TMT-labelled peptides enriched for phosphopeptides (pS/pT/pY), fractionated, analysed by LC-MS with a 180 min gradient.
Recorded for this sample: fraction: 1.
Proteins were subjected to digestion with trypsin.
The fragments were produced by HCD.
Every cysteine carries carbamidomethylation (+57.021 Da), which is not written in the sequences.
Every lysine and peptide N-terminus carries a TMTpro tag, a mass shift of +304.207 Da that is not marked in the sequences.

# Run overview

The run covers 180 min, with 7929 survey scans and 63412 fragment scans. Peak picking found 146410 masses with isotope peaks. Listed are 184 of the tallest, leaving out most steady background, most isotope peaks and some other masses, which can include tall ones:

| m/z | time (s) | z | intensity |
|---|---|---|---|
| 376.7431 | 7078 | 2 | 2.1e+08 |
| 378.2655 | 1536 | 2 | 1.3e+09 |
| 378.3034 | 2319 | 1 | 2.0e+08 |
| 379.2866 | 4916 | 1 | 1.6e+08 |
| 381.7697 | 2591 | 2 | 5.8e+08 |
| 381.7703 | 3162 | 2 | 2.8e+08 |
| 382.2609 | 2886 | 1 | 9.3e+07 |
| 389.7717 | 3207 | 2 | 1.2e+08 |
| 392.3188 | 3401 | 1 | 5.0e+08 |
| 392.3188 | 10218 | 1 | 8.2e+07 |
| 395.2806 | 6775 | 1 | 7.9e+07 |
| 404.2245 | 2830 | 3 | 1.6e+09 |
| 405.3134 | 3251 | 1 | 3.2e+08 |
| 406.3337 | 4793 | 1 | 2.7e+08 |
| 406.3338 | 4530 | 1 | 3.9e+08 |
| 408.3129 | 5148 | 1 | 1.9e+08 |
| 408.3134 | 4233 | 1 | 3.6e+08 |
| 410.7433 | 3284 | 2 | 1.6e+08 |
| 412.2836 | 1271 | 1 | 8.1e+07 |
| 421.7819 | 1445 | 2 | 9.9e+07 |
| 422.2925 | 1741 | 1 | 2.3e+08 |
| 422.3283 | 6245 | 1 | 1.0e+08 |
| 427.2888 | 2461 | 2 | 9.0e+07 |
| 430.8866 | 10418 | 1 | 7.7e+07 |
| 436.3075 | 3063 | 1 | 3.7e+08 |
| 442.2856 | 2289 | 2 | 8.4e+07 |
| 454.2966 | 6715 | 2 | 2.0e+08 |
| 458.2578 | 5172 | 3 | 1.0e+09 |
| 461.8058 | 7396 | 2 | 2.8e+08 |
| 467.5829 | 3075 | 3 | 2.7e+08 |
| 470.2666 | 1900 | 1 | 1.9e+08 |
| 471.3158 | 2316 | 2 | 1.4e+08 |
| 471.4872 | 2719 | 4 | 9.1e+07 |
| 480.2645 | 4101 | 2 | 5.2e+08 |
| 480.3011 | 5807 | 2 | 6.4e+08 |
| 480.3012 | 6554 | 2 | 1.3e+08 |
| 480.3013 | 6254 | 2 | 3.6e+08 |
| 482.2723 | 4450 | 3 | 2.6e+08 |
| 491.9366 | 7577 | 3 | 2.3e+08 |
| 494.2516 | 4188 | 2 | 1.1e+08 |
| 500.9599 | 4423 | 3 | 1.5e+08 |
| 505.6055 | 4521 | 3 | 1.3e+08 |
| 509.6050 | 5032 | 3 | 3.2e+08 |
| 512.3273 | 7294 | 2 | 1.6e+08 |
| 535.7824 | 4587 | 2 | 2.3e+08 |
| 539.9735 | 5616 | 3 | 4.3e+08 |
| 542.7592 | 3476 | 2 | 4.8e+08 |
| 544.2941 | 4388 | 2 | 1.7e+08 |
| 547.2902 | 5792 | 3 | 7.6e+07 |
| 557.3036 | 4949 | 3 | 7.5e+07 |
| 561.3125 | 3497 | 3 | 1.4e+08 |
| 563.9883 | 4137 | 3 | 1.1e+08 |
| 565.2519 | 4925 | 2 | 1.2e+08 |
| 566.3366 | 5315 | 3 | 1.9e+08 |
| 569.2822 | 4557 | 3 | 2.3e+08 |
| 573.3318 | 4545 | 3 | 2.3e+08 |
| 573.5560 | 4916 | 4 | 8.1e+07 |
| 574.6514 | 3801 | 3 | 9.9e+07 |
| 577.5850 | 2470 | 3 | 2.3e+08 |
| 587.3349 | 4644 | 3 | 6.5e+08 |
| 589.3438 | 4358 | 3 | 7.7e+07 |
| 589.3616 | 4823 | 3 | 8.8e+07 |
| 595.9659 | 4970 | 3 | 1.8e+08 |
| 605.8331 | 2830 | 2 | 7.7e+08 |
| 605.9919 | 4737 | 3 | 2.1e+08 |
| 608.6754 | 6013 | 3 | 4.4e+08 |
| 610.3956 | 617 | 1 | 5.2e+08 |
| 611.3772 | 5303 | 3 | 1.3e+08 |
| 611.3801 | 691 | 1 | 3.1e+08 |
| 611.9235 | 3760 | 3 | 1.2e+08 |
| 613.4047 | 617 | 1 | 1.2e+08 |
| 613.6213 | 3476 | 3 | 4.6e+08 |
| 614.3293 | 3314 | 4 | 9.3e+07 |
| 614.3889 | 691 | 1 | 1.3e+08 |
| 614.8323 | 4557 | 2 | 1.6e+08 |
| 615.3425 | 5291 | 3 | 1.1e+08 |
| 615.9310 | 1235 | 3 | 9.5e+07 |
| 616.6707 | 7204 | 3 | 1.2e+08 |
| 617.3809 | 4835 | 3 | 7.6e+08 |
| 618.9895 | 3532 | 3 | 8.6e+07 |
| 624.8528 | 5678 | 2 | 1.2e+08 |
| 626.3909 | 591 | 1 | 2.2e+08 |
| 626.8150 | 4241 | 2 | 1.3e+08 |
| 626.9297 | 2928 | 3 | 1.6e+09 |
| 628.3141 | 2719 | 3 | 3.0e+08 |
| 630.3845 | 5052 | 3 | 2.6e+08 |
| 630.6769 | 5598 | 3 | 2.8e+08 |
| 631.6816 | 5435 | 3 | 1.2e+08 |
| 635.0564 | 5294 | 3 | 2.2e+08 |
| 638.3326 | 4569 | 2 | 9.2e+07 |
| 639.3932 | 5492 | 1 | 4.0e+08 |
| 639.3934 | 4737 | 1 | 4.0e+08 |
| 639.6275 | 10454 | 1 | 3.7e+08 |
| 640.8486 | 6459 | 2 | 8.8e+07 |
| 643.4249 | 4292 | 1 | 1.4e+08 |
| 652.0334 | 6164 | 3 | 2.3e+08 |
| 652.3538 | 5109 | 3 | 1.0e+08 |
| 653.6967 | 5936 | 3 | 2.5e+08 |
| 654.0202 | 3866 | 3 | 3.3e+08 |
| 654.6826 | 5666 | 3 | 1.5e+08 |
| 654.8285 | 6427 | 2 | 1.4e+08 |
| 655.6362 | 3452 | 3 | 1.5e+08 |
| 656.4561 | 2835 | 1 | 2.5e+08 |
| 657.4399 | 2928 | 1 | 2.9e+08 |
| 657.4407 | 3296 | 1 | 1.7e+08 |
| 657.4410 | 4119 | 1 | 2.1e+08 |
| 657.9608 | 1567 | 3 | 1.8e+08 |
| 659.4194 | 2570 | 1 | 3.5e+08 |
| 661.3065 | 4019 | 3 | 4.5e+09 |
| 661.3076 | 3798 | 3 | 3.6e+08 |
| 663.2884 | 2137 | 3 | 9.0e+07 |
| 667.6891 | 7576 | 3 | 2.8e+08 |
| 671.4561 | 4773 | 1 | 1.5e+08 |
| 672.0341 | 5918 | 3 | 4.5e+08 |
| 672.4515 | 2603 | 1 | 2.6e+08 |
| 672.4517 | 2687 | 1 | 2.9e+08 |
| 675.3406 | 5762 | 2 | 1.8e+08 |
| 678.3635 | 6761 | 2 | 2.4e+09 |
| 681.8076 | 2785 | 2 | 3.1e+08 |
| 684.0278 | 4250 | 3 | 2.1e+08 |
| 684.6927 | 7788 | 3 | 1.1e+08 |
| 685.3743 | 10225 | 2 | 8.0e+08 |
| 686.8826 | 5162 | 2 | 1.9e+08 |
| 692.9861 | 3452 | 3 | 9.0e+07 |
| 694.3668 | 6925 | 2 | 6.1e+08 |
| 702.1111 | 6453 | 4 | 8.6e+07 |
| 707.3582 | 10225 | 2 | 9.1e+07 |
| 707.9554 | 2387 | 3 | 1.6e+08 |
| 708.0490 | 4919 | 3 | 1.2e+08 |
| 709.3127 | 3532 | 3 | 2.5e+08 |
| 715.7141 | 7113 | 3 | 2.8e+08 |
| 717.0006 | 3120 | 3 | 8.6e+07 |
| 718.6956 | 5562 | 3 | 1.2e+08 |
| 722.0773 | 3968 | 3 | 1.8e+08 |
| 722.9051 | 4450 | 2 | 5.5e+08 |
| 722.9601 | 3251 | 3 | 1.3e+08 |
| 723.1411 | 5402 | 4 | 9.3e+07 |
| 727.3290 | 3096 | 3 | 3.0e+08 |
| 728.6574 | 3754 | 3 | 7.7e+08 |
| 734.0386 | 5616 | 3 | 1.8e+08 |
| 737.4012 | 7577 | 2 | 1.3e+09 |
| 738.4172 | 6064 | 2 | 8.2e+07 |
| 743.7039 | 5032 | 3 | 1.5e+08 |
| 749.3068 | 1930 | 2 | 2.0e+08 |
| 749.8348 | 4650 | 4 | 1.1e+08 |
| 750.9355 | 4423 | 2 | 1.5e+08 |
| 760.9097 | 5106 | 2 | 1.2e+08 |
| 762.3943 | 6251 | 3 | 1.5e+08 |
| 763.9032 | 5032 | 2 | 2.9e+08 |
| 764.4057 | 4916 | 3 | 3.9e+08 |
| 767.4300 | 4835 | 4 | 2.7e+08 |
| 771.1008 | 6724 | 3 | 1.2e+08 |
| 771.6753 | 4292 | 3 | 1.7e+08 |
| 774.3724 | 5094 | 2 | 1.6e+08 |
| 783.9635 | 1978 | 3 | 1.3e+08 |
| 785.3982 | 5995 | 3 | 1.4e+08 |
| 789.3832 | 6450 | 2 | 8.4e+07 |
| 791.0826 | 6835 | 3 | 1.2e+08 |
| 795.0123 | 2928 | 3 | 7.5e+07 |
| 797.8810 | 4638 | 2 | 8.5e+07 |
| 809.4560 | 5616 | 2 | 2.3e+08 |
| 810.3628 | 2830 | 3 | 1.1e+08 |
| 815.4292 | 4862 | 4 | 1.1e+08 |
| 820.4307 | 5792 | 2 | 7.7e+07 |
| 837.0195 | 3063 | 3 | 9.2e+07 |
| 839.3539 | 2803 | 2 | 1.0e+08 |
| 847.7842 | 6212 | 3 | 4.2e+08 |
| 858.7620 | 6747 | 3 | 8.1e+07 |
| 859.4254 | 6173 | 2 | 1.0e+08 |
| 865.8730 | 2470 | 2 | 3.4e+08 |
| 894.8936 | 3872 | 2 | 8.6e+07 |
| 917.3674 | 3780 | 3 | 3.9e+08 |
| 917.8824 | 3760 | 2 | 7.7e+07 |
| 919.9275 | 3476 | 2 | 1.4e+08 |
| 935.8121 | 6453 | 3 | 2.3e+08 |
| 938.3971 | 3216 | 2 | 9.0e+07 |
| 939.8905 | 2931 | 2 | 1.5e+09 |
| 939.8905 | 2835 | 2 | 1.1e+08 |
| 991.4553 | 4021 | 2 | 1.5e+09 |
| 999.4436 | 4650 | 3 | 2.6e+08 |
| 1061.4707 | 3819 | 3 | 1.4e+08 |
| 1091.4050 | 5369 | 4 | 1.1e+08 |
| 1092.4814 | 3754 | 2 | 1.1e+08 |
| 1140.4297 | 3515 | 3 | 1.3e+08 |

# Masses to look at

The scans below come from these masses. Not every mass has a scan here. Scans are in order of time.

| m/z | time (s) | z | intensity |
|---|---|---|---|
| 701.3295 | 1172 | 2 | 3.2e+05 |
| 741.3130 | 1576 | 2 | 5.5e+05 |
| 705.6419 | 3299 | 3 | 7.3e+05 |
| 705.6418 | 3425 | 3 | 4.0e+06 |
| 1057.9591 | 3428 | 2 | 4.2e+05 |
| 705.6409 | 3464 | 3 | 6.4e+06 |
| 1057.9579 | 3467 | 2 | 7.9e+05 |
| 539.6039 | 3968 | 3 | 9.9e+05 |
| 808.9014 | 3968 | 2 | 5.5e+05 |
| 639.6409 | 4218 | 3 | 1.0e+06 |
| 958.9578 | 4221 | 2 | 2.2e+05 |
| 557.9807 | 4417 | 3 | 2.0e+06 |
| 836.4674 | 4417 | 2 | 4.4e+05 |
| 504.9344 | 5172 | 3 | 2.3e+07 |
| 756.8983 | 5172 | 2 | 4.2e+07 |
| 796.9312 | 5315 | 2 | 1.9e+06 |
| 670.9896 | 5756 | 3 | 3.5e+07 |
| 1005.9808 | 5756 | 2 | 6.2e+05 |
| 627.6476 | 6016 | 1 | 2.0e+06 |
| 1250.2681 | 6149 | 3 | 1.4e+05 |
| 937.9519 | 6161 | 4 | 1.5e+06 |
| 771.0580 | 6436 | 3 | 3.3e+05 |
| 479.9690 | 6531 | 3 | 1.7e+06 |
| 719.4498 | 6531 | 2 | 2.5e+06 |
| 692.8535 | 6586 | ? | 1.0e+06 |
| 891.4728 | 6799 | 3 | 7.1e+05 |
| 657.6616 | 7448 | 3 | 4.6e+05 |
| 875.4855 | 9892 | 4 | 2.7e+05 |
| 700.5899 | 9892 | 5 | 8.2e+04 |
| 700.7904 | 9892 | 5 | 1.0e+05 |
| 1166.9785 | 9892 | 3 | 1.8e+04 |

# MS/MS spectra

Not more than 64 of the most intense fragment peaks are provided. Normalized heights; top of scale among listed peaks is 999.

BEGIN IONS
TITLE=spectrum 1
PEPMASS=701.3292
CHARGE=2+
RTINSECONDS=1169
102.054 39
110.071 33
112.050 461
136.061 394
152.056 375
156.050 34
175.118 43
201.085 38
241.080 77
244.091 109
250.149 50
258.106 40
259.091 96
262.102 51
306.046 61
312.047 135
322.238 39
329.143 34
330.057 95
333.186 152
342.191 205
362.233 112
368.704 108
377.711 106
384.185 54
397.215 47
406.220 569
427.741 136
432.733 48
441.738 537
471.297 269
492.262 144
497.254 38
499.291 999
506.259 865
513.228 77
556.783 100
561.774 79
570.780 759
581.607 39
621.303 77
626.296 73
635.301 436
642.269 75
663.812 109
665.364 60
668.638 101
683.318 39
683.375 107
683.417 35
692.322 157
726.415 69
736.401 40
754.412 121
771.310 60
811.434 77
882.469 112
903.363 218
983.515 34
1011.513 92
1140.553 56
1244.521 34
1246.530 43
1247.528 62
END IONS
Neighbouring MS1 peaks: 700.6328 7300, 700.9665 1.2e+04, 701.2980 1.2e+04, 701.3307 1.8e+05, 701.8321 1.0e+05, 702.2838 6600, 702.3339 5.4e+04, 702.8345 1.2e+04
Peptide: GHPSAGAEEEGG (prob. 99%)
Explained peaks: y3 (262.102), y10 (903.363), b1 (362.233), b2 (499.291), b4 (683.375), b5 (754.412), b6 (811.434), b6 2+ (406.220), b7 (882.469), b7 2+ (441.738), b8 (1011.513), b8 2+ (506.259), b9 (1140.553), b9 2+ (570.780), b10 2+ (635.301), b11 2+ (663.812), y3-H2O (244.091), b4-H2O (665.364), b5-H2O (736.401), b6-H2O 2+ (397.215), b7-H2O 2+ (432.733), b8-H2O 2+ (497.254), b9-H2O 2+ (561.774), b10-H2O 2+ (626.296), a2 (471.297), a5 (726.415), a8 (983.515), precursor-H2O 2+ (692.322), internal AE (201.085), internal EE-H2O (241.080), internal GAE (258.106), internal EE (259.091), internal AGAE (329.143), internal PSAGA (384.185), internal PSAGAE (513.228), imm E (102.054), imm H (110.071)

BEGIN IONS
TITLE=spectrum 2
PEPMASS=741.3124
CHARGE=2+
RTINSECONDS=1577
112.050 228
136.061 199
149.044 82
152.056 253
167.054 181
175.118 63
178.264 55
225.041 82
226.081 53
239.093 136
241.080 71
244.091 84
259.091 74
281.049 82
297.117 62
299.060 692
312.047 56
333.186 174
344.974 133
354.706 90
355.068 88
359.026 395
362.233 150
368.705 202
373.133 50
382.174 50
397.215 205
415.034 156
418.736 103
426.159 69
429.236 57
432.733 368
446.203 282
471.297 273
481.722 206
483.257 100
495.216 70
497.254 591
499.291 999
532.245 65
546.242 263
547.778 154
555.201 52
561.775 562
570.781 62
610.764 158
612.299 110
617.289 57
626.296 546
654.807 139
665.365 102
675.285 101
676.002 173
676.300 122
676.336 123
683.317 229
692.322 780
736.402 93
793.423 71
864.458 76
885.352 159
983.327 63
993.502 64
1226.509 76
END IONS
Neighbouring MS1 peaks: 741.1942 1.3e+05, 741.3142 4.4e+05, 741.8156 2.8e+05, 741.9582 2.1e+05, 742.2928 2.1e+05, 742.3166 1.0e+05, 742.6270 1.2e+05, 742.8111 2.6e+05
Compared with scan 1, the neutral mass is about 79.97 Da heavier. Shared peaks include scan 1's b1 and b2. Moved by the same mass, divided by the ion's charge: that scan's b6 2+ to 446.203, b7 2+ to 481.722, b8 2+ to 546.242, b9 2+ to 610.764, b10 2+ to 675.285.
Peptide: GHPS[+79.9663]AGAEEEGG (prob. 99%)
Explained peaks: y10 (983.327), b1 (362.233), b2 (499.291), b6 2+ (446.203), b7 2+ (481.722), b8 2+ (546.242), b9 2+ (610.764), b10 2+ (675.285), y3-H2O (244.091), y4-H2O (373.133), y10-H3PO4 (885.352), b4-H3PO4 (665.365), b5-H3PO4 (736.402), b6-H3PO4 (793.423), b6-H3PO4 2+ (397.215), b7-H3PO4 (864.458), b7-H3PO4 2+ (432.733), b8-H3PO4 (993.502), b8-H3PO4 2+ (497.254), b9-H3PO4 2+ (561.775), b10-H3PO4 2+ (626.296), b11-H3PO4 2+ (654.807), a2 (471.297), precursor-H3PO4 2+ (692.322), internal EE-H2O (241.080), internal EE (259.091)

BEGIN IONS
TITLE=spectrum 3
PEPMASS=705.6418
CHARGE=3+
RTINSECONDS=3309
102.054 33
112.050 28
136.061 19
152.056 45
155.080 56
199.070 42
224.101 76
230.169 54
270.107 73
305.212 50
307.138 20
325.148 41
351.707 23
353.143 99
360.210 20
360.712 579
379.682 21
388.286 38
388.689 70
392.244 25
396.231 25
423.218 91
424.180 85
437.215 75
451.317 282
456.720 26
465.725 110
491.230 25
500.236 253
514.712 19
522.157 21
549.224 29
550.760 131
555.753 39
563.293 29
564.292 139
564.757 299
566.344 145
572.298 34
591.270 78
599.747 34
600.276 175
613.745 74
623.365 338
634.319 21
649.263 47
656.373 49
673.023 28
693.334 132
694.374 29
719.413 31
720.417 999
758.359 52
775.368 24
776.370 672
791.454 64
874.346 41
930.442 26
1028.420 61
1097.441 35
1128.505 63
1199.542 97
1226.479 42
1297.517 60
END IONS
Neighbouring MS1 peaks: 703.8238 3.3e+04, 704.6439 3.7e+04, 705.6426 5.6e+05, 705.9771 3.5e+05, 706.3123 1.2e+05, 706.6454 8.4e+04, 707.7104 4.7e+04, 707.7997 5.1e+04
Peptide: SGDET[+79.9663]PGS[+79.9663]EAPGDK (prob. 99%)
Explained peaks: y1 (451.317), y2 (566.344), y3 (623.365), y4 (720.417), y4 2+ (360.712), y5 (791.454), y5 2+ (396.231), b1 (392.244), b3 (564.292), b4 (693.334), b5 (874.346), b7 (1028.420), y4-H2O 2+ (351.707), y9-H3PO4 2+ (572.298), b5-H3PO4 (776.370), b7-H3PO4 (930.442), b8-H3PO4 (1097.441), b9-H3PO4 (1226.479), b10-H3PO4 (1297.517), internal PG (155.080), internal PGD (270.107), internal PGS[+79.9663]EA (522.157), imm E (102.054), whole tag (305.212)

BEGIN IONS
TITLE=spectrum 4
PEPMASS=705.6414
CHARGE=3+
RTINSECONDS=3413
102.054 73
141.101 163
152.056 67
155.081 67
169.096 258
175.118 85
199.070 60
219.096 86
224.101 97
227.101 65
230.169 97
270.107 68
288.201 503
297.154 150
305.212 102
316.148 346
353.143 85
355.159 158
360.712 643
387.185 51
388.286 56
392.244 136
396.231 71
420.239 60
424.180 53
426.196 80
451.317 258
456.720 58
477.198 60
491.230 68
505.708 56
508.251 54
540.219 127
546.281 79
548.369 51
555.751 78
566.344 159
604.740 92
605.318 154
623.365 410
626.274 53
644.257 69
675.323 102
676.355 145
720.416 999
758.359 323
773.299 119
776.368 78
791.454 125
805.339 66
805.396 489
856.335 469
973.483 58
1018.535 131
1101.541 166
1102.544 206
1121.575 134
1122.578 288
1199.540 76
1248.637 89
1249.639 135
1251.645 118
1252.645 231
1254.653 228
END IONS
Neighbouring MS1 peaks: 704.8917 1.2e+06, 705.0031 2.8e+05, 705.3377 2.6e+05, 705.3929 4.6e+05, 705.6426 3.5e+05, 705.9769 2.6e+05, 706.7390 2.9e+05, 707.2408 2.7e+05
Peptide: S[+79.9663]GDET[+79.9663]PGSEAPGDK (prob. 30%)
Explained peaks: y1 (451.317), y2 (566.344), y3 (623.365), y4 (720.416), y4 2+ (360.712), y5 (791.454), y5 2+ (396.231), b3 (644.257), b4 (773.299), b3-H3PO4 (546.281), b4-H3PO4 (675.323), b5-H3PO4 (856.335), internal PGD (270.107), internal EAPG (355.159), imm E (102.054), whole tag (305.212)

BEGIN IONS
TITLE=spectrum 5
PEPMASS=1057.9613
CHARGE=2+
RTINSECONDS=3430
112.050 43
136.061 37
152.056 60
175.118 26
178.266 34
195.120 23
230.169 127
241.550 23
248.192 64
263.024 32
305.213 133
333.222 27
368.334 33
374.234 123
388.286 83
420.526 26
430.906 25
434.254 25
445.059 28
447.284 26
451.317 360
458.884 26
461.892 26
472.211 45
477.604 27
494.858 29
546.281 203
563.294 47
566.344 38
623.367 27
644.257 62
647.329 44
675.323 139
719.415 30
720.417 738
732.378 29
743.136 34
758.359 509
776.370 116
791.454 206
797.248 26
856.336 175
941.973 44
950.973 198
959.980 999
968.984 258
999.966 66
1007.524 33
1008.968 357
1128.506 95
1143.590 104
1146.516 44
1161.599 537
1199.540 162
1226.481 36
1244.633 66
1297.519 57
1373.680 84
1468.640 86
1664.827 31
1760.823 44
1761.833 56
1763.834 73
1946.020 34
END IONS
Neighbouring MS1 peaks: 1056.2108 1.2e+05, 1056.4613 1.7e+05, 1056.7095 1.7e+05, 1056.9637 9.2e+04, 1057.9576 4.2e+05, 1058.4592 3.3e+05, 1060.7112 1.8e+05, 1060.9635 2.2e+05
Same neutral mass as scan 3, at another charge, but 2 min later. A modification may sit on another residue here, which would move the fragments between the two sites. Shared peaks include that scan's y1, y2, y3, y4 and y5.
Peptide: S[+79.9663]GDET[+79.9663]PGSEAPGDK (prob. 98%)
Explained peaks: y1 (451.317), y2 (566.344), y3 (623.367), y4 (720.417), y5 (791.454), y7 (1007.524), y9 (1161.599), b1 (472.211), b3 (644.257), y9-H2O (1143.590), y10-H3PO4 (1244.633), y11-H3PO4 (1373.680), b3-H3PO4 (546.281), b4-H3PO4 (675.323), b5-H3PO4 (856.336), b9-H3PO4 (1226.481), b10-H3PO4 (1297.519), precursor-H3PO4 2+ (1008.968), whole tag (305.213)

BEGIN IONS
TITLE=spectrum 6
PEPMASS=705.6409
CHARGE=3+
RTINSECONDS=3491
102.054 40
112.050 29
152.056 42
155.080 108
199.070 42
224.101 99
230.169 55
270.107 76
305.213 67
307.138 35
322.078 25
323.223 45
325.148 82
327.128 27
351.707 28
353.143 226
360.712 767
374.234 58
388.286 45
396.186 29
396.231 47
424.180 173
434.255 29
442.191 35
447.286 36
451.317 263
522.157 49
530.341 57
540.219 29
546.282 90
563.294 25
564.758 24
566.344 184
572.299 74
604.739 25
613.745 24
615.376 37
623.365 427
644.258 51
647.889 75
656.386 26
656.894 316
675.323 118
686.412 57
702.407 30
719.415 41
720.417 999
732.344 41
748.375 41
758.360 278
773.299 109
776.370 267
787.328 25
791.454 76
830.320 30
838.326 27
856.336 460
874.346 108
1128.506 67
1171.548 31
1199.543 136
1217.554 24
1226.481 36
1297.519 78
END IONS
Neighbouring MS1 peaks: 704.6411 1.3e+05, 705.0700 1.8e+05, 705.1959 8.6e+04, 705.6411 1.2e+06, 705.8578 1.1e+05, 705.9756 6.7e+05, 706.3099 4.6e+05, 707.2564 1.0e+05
The same precursor as scan 3, but 3 min later. A modification may sit on another residue here, which would move the fragments between the two sites. Shared peaks include scan 3's b5, y1, y2, y3, y4, y4 2+, y5 and y5 2+.
Peptide: S[+79.9663]GDETPGS[+79.9663]EAPGDK (prob. 98%)
Explained peaks: y1 (451.317), y2 (566.344), y3 (623.365), y4 (720.417), y4 2+ (360.712), y5 (791.454), y5 2+ (396.231), b3 (644.258), b4 (773.299), b5 (874.346), y4-H2O (702.407), y4-H2O 2+ (351.707), y9-H3PO4 2+ (572.299), b3-H3PO4 (546.282), b4-H3PO4 (675.323), b5-H3PO4 (776.370), b5-H2O (856.336), b9-H3PO4 (1226.481), b10-H3PO4 (1297.519), internal PG (155.080), internal PGD (270.107), internal PGS[+79.9663] (322.078), internal PGS[+79.9663]EA (522.157), imm E (102.054), whole tag (305.213)

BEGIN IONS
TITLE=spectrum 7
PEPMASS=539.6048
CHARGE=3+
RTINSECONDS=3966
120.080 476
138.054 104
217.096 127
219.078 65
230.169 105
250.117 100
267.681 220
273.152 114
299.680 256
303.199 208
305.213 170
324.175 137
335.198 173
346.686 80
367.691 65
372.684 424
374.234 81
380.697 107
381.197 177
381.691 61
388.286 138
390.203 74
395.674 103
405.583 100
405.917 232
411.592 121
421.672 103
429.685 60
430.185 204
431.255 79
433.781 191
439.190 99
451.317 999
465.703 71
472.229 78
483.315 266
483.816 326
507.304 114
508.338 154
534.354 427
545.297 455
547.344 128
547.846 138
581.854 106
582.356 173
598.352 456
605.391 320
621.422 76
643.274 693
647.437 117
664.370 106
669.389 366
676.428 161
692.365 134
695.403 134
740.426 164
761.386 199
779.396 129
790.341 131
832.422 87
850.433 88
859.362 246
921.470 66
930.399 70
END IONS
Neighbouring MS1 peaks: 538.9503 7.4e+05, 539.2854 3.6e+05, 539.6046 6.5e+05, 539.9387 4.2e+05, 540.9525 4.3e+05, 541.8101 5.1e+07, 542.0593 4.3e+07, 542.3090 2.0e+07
Peptide: S[+79.9663]GNFSAAM[+15.9949]K (prob. 99%)
Explained peaks: y1 (451.317), y2 (598.352), y2 2+ (299.680), y3 (669.389), y3 2+ (335.198), y4 (740.426), b3 (643.274), b4 (790.341), y2-CH4SO (534.354), y2-CH4SO 2+ (267.681), y3-CH4SO (605.391), y3-CH4SO 2+ (303.199), y4-CH4SO (676.428), b2-H3PO4 (431.255), b3-H3PO4 (545.297), b4-H3PO4 (692.365), b5-H3PO4 (779.396), b5-H2O (859.362), b6-H3PO4 (850.433), b6-H2O (930.399), b7-H3PO4 (921.470), internal AM[+15.9949] (219.078), imm F (120.080), whole tag (305.213)

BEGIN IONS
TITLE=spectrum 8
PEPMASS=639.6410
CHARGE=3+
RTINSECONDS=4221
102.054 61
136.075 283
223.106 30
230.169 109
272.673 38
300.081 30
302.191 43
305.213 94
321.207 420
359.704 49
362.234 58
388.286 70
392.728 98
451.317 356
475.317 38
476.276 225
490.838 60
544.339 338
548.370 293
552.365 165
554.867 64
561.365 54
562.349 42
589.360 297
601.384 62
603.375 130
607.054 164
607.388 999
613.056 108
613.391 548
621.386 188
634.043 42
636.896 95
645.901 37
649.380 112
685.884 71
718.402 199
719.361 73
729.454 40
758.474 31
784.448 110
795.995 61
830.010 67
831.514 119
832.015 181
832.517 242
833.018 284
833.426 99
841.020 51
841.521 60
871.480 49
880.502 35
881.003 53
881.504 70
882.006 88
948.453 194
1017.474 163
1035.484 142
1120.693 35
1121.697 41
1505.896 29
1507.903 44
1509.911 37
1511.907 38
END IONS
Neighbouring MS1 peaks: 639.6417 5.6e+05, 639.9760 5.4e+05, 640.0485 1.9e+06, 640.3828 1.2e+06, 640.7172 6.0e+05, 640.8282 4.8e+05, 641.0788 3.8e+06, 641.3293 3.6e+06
Peptide: GNLEDDSYS[+79.9663]TK (prob. 99%)
Explained peaks: y1 (451.317), y2 (552.365), y3 (719.361), b1 (362.234), b2 (476.276), b3 (589.360), b4 (718.402), b5 (833.426), b6 (948.453), b7 (1035.484), y3-H3PO4 (621.386), y4-H3PO4 (784.448), y4-H3PO4 2+ (392.728), y5-H3PO4 (871.480), b7-H2O (1017.474), a3 (561.365), imm E (102.054), imm Y (136.075), whole tag (305.213)

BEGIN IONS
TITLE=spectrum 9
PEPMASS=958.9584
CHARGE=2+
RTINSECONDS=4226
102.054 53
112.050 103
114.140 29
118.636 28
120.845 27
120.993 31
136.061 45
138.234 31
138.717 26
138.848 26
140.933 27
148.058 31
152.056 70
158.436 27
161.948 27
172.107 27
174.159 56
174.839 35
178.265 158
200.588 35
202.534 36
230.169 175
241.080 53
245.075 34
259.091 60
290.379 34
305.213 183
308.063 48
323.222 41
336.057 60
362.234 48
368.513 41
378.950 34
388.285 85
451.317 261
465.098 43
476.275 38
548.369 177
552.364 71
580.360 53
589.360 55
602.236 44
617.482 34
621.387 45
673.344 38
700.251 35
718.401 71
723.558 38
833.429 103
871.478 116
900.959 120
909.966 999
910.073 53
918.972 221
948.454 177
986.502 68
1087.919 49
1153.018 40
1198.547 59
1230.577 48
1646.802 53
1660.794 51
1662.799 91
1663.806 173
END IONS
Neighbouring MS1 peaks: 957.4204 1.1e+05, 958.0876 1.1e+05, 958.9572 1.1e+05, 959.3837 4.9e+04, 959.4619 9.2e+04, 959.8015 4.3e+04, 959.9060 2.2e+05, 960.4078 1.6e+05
Same neutral mass as scan 8, at another charge and at about the same time. The peaks in common include scan 8's b1, b2, b3, b4, b5, b6, y1 and y2.
Peptide: GNLEDDSYS[+79.9663]TK (prob. 95%)
Explained peaks: y1 (451.317), y2 (552.364), b1 (362.234), b2 (476.275), b3 (589.360), b4 (718.401), b5 (833.429), b6 (948.454), b8 (1198.547), y3-H3PO4 (621.387), y5-H3PO4 (871.478), y6-H3PO4 (986.502), y8-H3PO4 (1230.577), precursor-H3PO4 2+ (909.966), internal ED (245.075), imm E (102.054), whole tag (305.213)

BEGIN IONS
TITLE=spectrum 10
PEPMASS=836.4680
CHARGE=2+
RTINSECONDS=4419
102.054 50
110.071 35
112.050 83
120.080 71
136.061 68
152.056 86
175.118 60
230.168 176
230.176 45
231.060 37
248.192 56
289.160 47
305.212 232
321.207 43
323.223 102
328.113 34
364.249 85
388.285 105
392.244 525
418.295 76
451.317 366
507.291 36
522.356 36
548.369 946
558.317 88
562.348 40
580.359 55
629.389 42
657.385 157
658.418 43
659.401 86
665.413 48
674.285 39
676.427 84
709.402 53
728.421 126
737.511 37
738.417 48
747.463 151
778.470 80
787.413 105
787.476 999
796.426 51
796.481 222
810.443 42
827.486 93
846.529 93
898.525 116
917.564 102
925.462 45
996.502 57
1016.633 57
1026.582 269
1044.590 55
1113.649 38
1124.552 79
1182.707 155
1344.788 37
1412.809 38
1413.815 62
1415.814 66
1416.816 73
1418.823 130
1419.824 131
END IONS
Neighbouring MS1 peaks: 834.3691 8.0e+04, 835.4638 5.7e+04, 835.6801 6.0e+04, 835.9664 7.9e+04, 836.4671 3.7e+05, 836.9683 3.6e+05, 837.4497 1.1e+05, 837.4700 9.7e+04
Peptide: SPS[+79.9663]VAVAQPK (prob. 99%)
Explained peaks: y1 (451.317), y2 (548.369), y3 (676.427), y4 (747.463), y5 (846.529), y6 (917.564), y7 (1016.633), b1 (392.244), b6 (925.462), b7 (996.502), b8 (1124.552), y3-H2O (658.418), y3-NH3 (659.401), y9-H3PO4 (1182.707), b3-H3PO4 (558.317), b4-H3PO4 (657.385), b5-H3PO4 (728.421), b6-H3PO4 (827.486), b7-H3PO4 (898.525), b8-H3PO4 (1026.582), a1 (364.249), precursor-H3PO4 2+ (787.476), whole tag (305.212)

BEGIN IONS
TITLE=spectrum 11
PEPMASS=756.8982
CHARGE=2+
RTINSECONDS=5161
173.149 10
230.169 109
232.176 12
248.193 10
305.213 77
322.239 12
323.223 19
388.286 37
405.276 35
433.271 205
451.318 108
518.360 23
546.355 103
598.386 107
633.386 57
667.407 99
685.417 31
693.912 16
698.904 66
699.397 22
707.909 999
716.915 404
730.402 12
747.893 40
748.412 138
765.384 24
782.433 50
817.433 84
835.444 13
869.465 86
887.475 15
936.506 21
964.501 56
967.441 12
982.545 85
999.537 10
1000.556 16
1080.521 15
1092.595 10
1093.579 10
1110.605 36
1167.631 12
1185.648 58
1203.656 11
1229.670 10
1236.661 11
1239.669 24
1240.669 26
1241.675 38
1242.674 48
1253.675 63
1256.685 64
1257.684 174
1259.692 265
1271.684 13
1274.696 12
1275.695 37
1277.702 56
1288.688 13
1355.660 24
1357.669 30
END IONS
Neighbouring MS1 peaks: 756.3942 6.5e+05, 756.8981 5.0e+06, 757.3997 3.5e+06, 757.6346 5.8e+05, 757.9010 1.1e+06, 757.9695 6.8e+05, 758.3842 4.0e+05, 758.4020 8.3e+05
Peptide: QLSDS[+79.9663]FK (prob. 99%)
Explained peaks: y1 (451.318), y2 (598.386), y3 (765.384), y5 (967.441), y6 (1080.521), b1 (433.271), b2 (546.355), b3 (633.386), b4 (748.412), y3-H3PO4 (667.407), y4-H3PO4 (782.433), y5-H3PO4 (869.465), y6-H3PO4 (982.545), b4-H2O (730.402), b5-H3PO4 (817.433), b6-H3PO4 (964.501), a1 (405.276), a2 (518.360), precursor-H3PO4 2+ (707.909), precursor-H2O 2+ (747.893), whole tag (305.213)

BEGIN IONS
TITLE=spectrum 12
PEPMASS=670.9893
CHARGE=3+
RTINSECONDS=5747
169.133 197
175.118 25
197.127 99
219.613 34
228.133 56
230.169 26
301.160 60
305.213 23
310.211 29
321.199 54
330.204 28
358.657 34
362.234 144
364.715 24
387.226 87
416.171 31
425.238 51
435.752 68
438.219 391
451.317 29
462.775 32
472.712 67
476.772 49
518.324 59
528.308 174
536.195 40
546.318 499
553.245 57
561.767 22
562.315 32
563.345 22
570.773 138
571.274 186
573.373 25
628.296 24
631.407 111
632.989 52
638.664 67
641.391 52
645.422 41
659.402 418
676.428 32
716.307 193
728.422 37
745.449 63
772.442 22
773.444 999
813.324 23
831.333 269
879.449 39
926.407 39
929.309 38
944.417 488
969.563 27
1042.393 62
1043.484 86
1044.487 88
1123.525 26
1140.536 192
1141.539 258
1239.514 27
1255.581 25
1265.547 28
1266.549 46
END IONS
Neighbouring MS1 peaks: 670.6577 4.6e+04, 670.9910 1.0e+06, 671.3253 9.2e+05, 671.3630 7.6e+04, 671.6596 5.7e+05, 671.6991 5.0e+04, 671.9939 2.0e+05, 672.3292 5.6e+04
Peptide: GPSLNPVLDYDHGS[+79.9663]R (prob. 95%)
Explained peaks: y1 (175.118), y4 (536.195), y7 (929.309), y8 (1042.393), b1 (362.234), b3 (546.318), b4 (659.402), b5 (773.444), b7 (969.563), y3-H3PO4 (301.160), y4-H3PO4 (438.219), y4-H3PO4 2+ (219.613), y5-H3PO4 (553.245), y6-H3PO4 (716.307), y6-H3PO4 2+ (358.657), y7-H3PO4 (831.333), y7-H3PO4 2+ (416.171), y8-H3PO4 (944.417), y8-H3PO4 2+ (472.712), y9-H3PO4 (1043.484), y10-H3PO4 (1140.536), y10-H3PO4 2+ (570.773), b3-H2O (528.308), b4-H2O (641.391), a3 (518.324), a4 (631.407), a5 (745.449), internal PV-CO (169.133), internal PV (197.127), internal LN (228.133), internal PVL (310.211), internal PVLD (425.238), whole tag (305.213), y10-H3PO4 2+ 13C (571.274), y9-H3PO4 13C (1044.487), y10-H3PO4 13C (1141.539)

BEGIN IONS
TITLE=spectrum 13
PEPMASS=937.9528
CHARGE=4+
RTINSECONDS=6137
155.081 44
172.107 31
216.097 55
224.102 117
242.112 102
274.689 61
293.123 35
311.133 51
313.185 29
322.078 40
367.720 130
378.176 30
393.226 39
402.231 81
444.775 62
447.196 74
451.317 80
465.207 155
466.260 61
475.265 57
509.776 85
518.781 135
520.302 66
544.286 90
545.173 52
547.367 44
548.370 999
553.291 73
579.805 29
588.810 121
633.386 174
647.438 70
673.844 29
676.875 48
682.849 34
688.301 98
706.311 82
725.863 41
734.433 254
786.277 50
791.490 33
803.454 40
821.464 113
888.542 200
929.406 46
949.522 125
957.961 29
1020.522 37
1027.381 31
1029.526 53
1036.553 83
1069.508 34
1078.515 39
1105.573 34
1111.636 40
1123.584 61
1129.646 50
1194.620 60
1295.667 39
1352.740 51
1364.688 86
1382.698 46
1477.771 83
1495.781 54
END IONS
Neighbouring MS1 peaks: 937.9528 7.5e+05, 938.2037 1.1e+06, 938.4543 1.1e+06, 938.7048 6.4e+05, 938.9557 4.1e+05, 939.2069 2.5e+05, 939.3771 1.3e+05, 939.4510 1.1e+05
Peptide: TNLTSQSSATSLPGSPGSPGS[+79.9663]PGS[+79.9663]PGSPGSVPK (prob. 35%) / TNLTSQSSATSLPGSPGS[+79.9663]PGSPGS[+79.9663]PGSPGSVPK (prob. 35%) / TNLTSQSSATSLPGS[+79.9663]PGSPGSPGS[+79.9663]PGSPGSVPK (prob. 10%)
Explained peaks, assuming the first: y1 (451.317), y2 (548.370), y2 2+ (274.689), y3 (647.438), y5 (791.490), y6 (888.542), y6 2+ (444.775), y9 (1129.646), y12 2+ (725.863), b2 (520.302), b3 (633.386), b4 (734.433), b5 (821.464), b6 (949.522), b7 (1036.553), b8 (1123.584), b9 (1194.620), b10 (1295.667), b11 (1382.698), b12 (1495.781), y9-H2O (1111.636), y12-H3PO4 (1352.740), y12-H3PO4 2+ (676.875), y18-H3PO4 2+ (957.961), y21-H3PO4 2+ (1078.515), b5-H2O (803.454), b8-H2O (1105.573), b11-H2O (1364.688), b12-H2O (1477.771), internal PG (155.081), internal SQ (216.097), internal PGS-H2O (224.102), internal PGS (242.112), internal PGS[+79.9663] (322.078)

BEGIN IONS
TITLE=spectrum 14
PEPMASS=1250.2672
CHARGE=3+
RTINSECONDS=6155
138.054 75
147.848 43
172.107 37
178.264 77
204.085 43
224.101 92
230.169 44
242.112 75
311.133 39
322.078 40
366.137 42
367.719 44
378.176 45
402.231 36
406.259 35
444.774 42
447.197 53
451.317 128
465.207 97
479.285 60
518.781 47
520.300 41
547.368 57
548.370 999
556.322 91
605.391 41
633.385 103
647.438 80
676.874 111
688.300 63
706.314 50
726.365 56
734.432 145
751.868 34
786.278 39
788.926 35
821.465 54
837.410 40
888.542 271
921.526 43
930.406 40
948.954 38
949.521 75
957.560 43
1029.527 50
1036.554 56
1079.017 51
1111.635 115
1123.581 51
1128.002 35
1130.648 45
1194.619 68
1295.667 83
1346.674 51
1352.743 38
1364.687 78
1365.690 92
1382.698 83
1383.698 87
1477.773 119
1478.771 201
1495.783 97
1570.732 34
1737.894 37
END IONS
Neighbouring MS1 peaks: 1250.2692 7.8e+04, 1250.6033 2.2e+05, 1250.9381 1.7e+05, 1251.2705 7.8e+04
Peptide: TNLTSQSSATSLPGSPGSPGS[+79.9663]PGSPGS[+79.9663]PGSVPK (prob. 65%) / TNLTSQSSATSLPGS[+79.9663]PGSPGSPGSPGS[+79.9663]PGSVPK (prob. 20%) / TNLTSQSSATSLPGSPGS[+79.9663]PGSPGSPGS[+79.9663]PGSVPK (prob. 10%)
Explained peaks, assuming the first: y1 (451.317), y2 (548.370), y3 (647.438), y6 (888.542), y6 2+ (444.774), b1 (406.259), b2 (520.300), b3 (633.385), b4 (734.432), b5 (821.465), b6 (949.521), b7 (1036.554), b8 (1123.581), b9 (1194.619), b10 (1295.667), b11 (1382.698), b12 (1495.783), y7-H3PO4 (957.560), y7-H3PO4 2+ (479.285), y9-H3PO4 (1111.635), y9-H3PO4 2+ (556.322), y12-H3PO4 (1352.743), y12-H3PO4 2+ (676.874), y15-H3PO4 2+ (837.410), b11-H2O (1364.687), b12-H2O (1477.773), a3 (605.391), a6 (921.526), internal PGS-H2O (224.101), internal PGS (242.112), internal PGS[+79.9663] (322.078), b11-H2O 13C (1365.690), b11 13C (1383.698), b12-H2O 13C (1478.771)

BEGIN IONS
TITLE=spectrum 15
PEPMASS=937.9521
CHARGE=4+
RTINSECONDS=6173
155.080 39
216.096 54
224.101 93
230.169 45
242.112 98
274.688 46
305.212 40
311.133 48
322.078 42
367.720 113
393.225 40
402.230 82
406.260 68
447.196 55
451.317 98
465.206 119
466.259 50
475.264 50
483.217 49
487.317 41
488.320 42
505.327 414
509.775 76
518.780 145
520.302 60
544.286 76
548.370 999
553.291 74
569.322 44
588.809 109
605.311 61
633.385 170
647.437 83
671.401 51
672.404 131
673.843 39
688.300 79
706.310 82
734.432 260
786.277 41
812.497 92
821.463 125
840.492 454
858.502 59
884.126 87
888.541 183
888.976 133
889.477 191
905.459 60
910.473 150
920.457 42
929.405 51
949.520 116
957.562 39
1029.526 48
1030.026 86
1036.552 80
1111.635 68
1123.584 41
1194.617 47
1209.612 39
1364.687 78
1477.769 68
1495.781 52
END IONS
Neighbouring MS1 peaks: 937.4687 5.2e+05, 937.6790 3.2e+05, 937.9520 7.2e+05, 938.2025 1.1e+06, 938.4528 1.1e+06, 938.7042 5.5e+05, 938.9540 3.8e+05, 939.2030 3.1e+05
Peptide: TNLTSQSSATSLPGS[+79.9663]PGSPGSPGSPGS[+79.9663]PGSVPK (prob. 25%) / TNLTSQSSATSLPGSPGSPGS[+79.9663]PGSPGS[+79.9663]PGSVPK (prob. 25%) / TNLTSQSSATSLPGSPGS[+79.9663]PGSPGSPGS[+79.9663]PGSVPK (prob. 25%) / TNLTSQSSATSLPGSPGSPGSPGS[+79.9663]PGS[+79.9663]PGSVPK (prob. 20%)
Explained peaks, assuming the first: y1 (451.317), y2 (548.370), y2 2+ (274.688), y3 (647.437), y6 (888.541), y9 (1209.612), y9 2+ (605.311), b1 (406.260), b2 (520.302), b3 (633.385), b4 (734.432), b5 (821.463), b6 (949.520), b7 (1036.552), b8 (1123.584), b9 (1194.617), b12 (1495.781), y7-H3PO4 (957.562), y9-H3PO4 (1111.635), b11-H2O (1364.687), b12-H2O (1477.769), internal PG (155.080), internal SQ (216.096), internal PGS-H2O (224.101), internal PGS (242.112), internal PGS[+79.9663] (322.078), internal PGSPGS (483.217), whole tag (305.212)

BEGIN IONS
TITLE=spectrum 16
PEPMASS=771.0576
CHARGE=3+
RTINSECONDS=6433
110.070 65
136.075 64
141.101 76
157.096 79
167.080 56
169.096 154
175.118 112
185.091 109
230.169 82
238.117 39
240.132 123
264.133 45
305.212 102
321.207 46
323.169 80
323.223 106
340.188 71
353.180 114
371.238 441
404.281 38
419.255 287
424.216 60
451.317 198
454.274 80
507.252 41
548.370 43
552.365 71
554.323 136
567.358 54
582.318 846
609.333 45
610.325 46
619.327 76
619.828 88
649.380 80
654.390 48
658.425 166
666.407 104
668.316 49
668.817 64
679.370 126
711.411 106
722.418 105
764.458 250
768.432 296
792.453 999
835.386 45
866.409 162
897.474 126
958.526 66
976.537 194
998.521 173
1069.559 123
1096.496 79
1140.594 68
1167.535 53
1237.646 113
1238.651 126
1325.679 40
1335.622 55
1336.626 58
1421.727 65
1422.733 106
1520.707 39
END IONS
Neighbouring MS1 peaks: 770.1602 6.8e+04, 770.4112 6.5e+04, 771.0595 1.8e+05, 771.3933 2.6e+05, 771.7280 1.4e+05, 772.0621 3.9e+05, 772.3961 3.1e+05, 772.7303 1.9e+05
Peptide: NYPLPSPAATEGGSLT[+79.9663]PVR (prob. 98%)
Explained peaks: y1 (175.118), y3 (371.238), y8 (866.409), y10 (1096.496), y11 (1167.535), y13 (1335.622), y13 2+ (668.316), b1 (419.255), b2 (582.318), b3 (679.370), b4 (792.453), b6 (976.537), y4-H3PO4 (454.274), y5-H3PO4 (567.358), y6-H3PO4 (654.390), y7-H3PO4 (711.411), y8-H3PO4 (768.432), y9-H3PO4 (897.474), y10-H3PO4 (998.521), y11-H3PO4 (1069.559), y12-H3PO4 (1140.594), y13-H3PO4 (1237.646), y13-H3PO4 2+ (619.327), y15-H3PO4 (1421.727), b6-H2O (958.526), a2 (554.323), a4 (764.458), internal PA-CO (141.101), internal PS-CO (157.096), internal PS-H2O (167.080), internal PA (169.096), internal PS (185.091), internal PAA (240.132), internal PSPA (353.180), internal PSPAA (424.216), imm Y (136.075), whole tag (305.212), y13-H3PO4 2+ 13C (619.828), y13 2+ 13C (668.817), y13-H3PO4 13C (1238.651), y13 13C (1336.626), y15-H3PO4 13C (1422.733)

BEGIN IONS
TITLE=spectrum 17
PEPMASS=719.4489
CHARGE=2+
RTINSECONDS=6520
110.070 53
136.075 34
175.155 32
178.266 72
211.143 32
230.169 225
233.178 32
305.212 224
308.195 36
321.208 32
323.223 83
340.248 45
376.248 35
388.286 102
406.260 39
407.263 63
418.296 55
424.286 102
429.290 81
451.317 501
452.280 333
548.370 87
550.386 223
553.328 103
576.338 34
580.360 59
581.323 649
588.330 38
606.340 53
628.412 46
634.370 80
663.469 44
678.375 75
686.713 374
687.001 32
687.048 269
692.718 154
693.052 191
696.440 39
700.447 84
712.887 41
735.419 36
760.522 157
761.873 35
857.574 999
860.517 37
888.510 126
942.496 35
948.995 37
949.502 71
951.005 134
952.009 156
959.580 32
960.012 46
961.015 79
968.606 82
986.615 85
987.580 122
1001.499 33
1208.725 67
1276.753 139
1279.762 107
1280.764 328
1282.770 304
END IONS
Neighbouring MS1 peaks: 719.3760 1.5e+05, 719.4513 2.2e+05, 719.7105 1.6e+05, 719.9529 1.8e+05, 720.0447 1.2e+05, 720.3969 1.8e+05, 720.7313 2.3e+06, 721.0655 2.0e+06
Peptide: FEPPIVK (prob. 99%)
Explained peaks: y1 (451.317), y2 (550.386), y3 (663.469), y4 (760.522), y5 (857.574), y5 2+ (429.290), y6 (986.615), b1 (452.280), b2 (581.323), b3 (678.375), b5 (888.510), b6 (987.580), y6-H2O (968.606), a1 (424.286), a2 (553.328), a5 (860.517), a6 (959.580), internal PI (211.143), internal PPI (308.195), internal PPIV (407.263), whole tag (305.212)

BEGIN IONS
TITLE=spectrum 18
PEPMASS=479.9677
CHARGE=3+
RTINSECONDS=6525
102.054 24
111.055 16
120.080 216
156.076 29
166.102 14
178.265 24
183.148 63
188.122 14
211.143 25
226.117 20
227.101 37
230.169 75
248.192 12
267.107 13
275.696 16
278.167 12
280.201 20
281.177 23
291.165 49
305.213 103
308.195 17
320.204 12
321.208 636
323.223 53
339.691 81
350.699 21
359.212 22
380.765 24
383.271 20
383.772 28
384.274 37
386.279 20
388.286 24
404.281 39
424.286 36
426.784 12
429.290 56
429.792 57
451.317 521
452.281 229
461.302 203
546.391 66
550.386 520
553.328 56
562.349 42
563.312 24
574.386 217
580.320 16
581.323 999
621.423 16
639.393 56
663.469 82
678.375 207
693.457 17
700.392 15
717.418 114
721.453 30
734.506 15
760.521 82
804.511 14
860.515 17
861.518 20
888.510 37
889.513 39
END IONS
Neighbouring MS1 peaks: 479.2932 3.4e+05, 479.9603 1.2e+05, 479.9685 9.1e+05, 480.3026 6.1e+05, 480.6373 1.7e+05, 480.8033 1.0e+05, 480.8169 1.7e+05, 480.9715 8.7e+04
Same neutral mass as scan 17, at another charge and at about the same time. The peaks in common include scan 17's b2, b3, b5, y1, y2, y3, y4 and y5 2+.
Peptide: FEPPIVK (prob. 99%)
Explained peaks: y1 (451.317), y2 (550.386), y2 2+ (275.696), y3 (663.469), y4 (760.521), y4 2+ (380.765), y5 2+ (429.290), b1 (452.281), b2 (581.323), b3 (678.375), b5 (888.510), b2-H2O (563.312), a1 (424.286), a2 (553.328), a5 (860.515), internal PI-CO (183.148), internal PI (211.143), internal EP (227.101), internal PPI (308.195), imm E (102.054), imm F (120.080), whole tag (305.213), y5 2+ 13C (429.792), b5 13C (889.513)

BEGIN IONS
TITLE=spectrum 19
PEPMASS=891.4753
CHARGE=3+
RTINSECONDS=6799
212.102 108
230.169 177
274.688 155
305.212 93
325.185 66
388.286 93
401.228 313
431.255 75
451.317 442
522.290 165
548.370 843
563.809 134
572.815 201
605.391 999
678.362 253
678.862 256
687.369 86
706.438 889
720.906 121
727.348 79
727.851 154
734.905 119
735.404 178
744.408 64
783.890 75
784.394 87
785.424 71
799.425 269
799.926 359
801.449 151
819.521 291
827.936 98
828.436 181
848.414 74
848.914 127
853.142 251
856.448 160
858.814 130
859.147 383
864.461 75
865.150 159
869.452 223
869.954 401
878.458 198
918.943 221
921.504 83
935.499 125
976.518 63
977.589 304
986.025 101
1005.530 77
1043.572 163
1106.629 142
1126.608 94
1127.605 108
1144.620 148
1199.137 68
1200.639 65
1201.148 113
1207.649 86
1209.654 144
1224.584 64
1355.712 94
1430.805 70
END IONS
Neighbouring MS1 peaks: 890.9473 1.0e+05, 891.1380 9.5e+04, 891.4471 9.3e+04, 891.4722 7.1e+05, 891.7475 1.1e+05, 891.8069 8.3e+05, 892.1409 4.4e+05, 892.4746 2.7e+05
Peptide: GS[+79.9663]RVDIETPNLEGTLTGPK (prob. 95%)
Explained peaks: y1 (451.317), y2 (548.370), y2 2+ (274.688), y3 (605.391), y4 (706.438), y5 (819.521), y7 (977.589), y8 (1106.629), y11 (1430.805), b4 (784.394), b10 2+ (727.348), b11 2+ (783.890), b12 2+ (848.414), y16-NH3 2+ (986.025), b2-H3PO4 (431.255), b5-H3PO4 (801.449), b5-H3PO4 2+ (401.228), b7-H3PO4 (1043.572), b7-H3PO4 2+ (522.290), b8-H3PO4 (1144.620), b8-H2O (1224.584), b8-H3PO4 2+ (572.815), b10-H3PO4 (1355.712), b10-H3PO4 2+ (678.362), b11-H3PO4 2+ (734.905), b12-H3PO4 2+ (799.425), b13-H3PO4 2+ (827.936), b14-H3PO4 2+ (878.458), precursor-H3PO4 3+ (858.814), internal PN (212.102), internal PNL (325.185), whole tag (305.212), b10-H3PO4 2+ 13C (678.862), b11-H3PO4 2+ 13C (735.404), b12-H3PO4 2+ 13C (799.926), b13-H3PO4 2+ 13C (828.436), b12 2+ 13C (848.914), precursor-H3PO4 3+ 13C (859.147)

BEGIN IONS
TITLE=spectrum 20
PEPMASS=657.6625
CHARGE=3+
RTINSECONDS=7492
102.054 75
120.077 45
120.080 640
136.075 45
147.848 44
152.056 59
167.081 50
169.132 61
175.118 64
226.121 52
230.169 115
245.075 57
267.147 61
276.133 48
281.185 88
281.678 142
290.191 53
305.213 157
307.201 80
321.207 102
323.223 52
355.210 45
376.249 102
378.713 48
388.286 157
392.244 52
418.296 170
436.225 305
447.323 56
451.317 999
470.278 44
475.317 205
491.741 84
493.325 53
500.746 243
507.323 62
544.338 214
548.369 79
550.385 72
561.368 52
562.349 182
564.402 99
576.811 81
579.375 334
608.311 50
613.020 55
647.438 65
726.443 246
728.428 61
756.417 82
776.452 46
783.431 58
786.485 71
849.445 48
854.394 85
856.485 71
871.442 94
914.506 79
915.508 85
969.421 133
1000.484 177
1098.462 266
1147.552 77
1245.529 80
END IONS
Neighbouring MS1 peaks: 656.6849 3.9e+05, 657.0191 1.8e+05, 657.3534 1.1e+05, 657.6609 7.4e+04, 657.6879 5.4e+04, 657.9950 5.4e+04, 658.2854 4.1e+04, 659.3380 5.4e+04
Peptide: LGS[+79.9663]PDDEFFQK (prob. 98%)
Explained peaks: y1 (451.317), y2 (579.375), y2 2+ (290.191), y3 (726.443), b1 (418.296), b2 (475.317), b5 (854.394), b6 (969.421), b7 (1098.462), b8 (1245.529), y2-H2O (561.368), y2-NH3 (562.349), y2-NH3 2+ (281.678), y3-NH3 2+ (355.210), y4-NH3 (856.485), b3-H3PO4 (544.338), b5-H3PO4 (756.417), b6-H3PO4 (871.442), b7-H3PO4 (1000.484), b8-H3PO4 (1147.552), a2 (447.323), internal DE (245.075), internal FQ (276.133), imm E (102.054), imm F (120.080), whole tag (305.213)

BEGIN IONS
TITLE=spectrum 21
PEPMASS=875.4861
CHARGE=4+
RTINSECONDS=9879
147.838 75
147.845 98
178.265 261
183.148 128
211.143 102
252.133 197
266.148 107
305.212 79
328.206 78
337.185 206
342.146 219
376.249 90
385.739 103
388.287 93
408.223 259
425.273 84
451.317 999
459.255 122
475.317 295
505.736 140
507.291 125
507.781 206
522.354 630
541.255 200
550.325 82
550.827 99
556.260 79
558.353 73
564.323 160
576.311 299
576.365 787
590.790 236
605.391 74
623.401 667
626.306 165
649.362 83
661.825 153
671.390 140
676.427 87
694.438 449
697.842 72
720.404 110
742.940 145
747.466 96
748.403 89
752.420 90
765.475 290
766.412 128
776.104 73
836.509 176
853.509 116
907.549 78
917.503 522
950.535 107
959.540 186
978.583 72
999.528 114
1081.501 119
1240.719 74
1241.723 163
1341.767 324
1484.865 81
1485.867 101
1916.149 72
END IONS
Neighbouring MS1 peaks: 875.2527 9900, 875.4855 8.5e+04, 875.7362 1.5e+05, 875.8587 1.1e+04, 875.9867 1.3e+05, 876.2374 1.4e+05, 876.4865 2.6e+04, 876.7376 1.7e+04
Peptide: AVTPPM[+15.9949]PLLTPAT[+79.9663]PGGLPPAAAVAAAAATAK (prob. 98%)
Explained peaks: y1 (451.317), y2 (522.354), y3 (623.401), y4 (694.438), y5 (765.475), y6 (836.509), y7 (907.549), y8 (978.583), y14 (1484.865), y14 2+ (742.940), b1 (376.249), b2 (475.317), b3 (576.365), b6 (917.503), b9 (1240.719), b10 (1341.767), y3-H2O (605.391), y4-H2O (676.427), y5-H2O (747.466), b3-H2O (558.353), b6-CH4SO (853.509), internal PL-CO (183.148), internal PL (211.143), internal PPA (266.148), internal PPAA (337.185), internal PPM[+15.9949] (342.146), internal PPAAA (408.223), internal PLLT (425.273), internal PPAAAV (507.291), whole tag (305.212), y14 13C (1485.867)

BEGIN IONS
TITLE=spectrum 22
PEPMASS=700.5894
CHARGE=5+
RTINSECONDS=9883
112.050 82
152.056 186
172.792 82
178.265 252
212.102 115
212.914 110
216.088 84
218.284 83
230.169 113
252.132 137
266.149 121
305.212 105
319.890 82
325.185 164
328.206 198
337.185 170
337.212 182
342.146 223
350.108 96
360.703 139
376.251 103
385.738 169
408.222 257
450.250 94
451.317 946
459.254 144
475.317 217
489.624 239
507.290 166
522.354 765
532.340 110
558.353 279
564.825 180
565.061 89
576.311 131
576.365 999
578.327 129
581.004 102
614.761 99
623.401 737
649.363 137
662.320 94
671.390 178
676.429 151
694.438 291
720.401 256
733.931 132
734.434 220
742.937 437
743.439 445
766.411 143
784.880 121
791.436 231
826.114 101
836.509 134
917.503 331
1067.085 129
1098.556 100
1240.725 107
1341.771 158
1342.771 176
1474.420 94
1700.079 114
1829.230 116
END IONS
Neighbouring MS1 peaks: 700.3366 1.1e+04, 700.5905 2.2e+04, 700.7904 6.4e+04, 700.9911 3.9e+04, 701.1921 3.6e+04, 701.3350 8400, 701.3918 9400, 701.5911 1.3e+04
The same neutral mass as scan 21, in a different charge state and at about the same time. The peaks in common include scan 21's b9, b10, y1, y2, y3, y4, y6 and y14 2+.
Peptide: AVTPPM[+15.9949]PLLTPAT[+79.9663]PGGLPPAAAVAAAAATAK (prob. 90%)
Explained peaks: y1 (451.317), y2 (522.354), y3 (623.401), y4 (694.438), y6 (836.509), y14 2+ (742.937), b1 (376.251), b2 (475.317), b3 (576.365), b6 (917.503), b9 (1240.725), b10 (1341.771), y4-H2O (676.429), y14-H2O 2+ (733.931), b3-H2O (558.353), internal PGG (212.102), internal PPA (266.149), internal PGGL (325.185), internal PPAA (337.185), internal PPM[+15.9949] (342.146), internal PAT[+79.9663] (350.108), internal PPAAA (408.222), internal PPAAAV (507.290), whole tag (305.212), y14-H2O 2+ 13C (734.434), y14 2+ 13C (743.439), b10 13C (1342.771)

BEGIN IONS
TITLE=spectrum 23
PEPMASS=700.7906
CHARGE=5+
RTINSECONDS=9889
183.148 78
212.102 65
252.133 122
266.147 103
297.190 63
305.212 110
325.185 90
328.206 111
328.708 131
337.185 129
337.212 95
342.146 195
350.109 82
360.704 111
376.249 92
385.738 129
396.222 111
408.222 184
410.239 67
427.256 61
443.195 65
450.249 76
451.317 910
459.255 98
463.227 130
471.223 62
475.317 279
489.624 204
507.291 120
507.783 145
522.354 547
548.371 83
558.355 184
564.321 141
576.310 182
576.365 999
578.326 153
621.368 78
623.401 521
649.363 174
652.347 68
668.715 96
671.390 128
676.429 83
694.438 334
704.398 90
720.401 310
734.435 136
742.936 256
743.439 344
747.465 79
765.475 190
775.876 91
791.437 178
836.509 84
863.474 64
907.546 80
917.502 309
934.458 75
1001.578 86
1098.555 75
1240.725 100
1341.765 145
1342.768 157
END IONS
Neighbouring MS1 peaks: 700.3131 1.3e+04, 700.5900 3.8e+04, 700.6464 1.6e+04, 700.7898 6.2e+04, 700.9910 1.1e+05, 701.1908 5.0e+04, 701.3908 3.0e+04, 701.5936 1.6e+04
Peptide: AVTPPM[+15.9949]PLLTPAT[+79.9663]PGGLPPAAAVAAAAATAK picked at isotope +1 (prob. 90%)
Explained peaks: y1 (451.317), y2 (522.354), y3 (623.401), y4 (694.438), y5 (765.475), y6 (836.509), y7 (907.546), y14 2+ (742.936), b1 (376.249), b2 (475.317), b3 (576.365), b6 (917.502), b9 (1240.725), b10 (1341.765), y4-H2O (676.429), y5-H2O (747.465), b3-H2O (558.355), a3 (548.371), internal PGG (212.102), internal PPA (266.147), internal PGGL (325.185), internal PPAA (337.185), internal PPM[+15.9949] (342.146), internal PAT[+79.9663] (350.109), internal PPAAA (408.222), internal PAAAV (410.239), internal TPPM[+15.9949] (443.195), internal PPAAAV (507.291), whole tag (305.212), y14 2+ 13C (743.439), b10 13C (1342.768)

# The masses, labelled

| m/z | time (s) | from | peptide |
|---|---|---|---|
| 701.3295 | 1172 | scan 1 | GHPSAGAEEEGG |
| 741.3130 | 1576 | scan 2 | GHPS[+79.9663]AGAEEEGG |
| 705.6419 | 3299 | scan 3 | SGDET[+79.9663]PGS[+79.9663]EAPGDK |
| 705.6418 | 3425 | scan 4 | S[+79.9663]GDET[+79.9663]PGSEAPGDK (only a guess) |
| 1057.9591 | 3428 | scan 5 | S[+79.9663]GDET[+79.9663]PGSEAPGDK |
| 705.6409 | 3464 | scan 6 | S[+79.9663]GDETPGS[+79.9663]EAPGDK |
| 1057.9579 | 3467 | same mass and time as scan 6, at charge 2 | S[+79.9663]GDETPGS[+79.9663]EAPGDK |
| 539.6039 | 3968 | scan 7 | S[+79.9663]GNFSAAM[+15.9949]K |
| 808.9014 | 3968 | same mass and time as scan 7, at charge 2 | S[+79.9663]GNFSAAM[+15.9949]K |
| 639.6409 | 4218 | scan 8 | GNLEDDSYS[+79.9663]TK |
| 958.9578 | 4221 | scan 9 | GNLEDDSYS[+79.9663]TK |
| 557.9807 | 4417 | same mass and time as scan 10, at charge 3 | SPS[+79.9663]VAVAQPK |
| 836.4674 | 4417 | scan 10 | SPS[+79.9663]VAVAQPK |
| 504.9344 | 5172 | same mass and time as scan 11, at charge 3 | QLSDS[+79.9663]FK |
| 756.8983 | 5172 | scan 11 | QLSDS[+79.9663]FK |
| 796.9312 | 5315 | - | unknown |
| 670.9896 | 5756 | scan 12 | GPSLNPVLDYDHGS[+79.9663]R |
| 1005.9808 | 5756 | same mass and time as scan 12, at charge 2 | GPSLNPVLDYDHGS[+79.9663]R |
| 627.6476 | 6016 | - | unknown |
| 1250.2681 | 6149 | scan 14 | TNLTSQSSATSLPGSPGSPGS[+79.9663]PGSPGS[+79.9663]PGSVPK (site uncertain) |
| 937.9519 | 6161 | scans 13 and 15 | TNLTSQSSATSLPGSPGSPGS[+79.9663]PGS[+79.9663]PGSPGSVPK (site uncertain) |
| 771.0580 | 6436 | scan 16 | NYPLPSPAATEGGSLT[+79.9663]PVR |
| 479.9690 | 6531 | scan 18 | FEPPIVK |
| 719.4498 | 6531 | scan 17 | FEPPIVK |
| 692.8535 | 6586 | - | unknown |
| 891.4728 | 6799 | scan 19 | GS[+79.9663]RVDIETPNLEGTLTGPK |
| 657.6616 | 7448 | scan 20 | LGS[+79.9663]PDDEFFQK |
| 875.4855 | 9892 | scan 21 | AVTPPM[+15.9949]PLLTPAT[+79.9663]PGGLPPAAAVAAAAATAK |
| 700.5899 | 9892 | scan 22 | AVTPPM[+15.9949]PLLTPAT[+79.9663]PGGLPPAAAVAAAAATAK |
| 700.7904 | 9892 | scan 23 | AVTPPM[+15.9949]PLLTPAT[+79.9663]PGGLPPAAAVAAAAATAK picked at isotope +1 |
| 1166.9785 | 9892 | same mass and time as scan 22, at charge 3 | AVTPPM[+15.9949]PLLTPAT[+79.9663]PGGLPPAAAVAAAAATAK |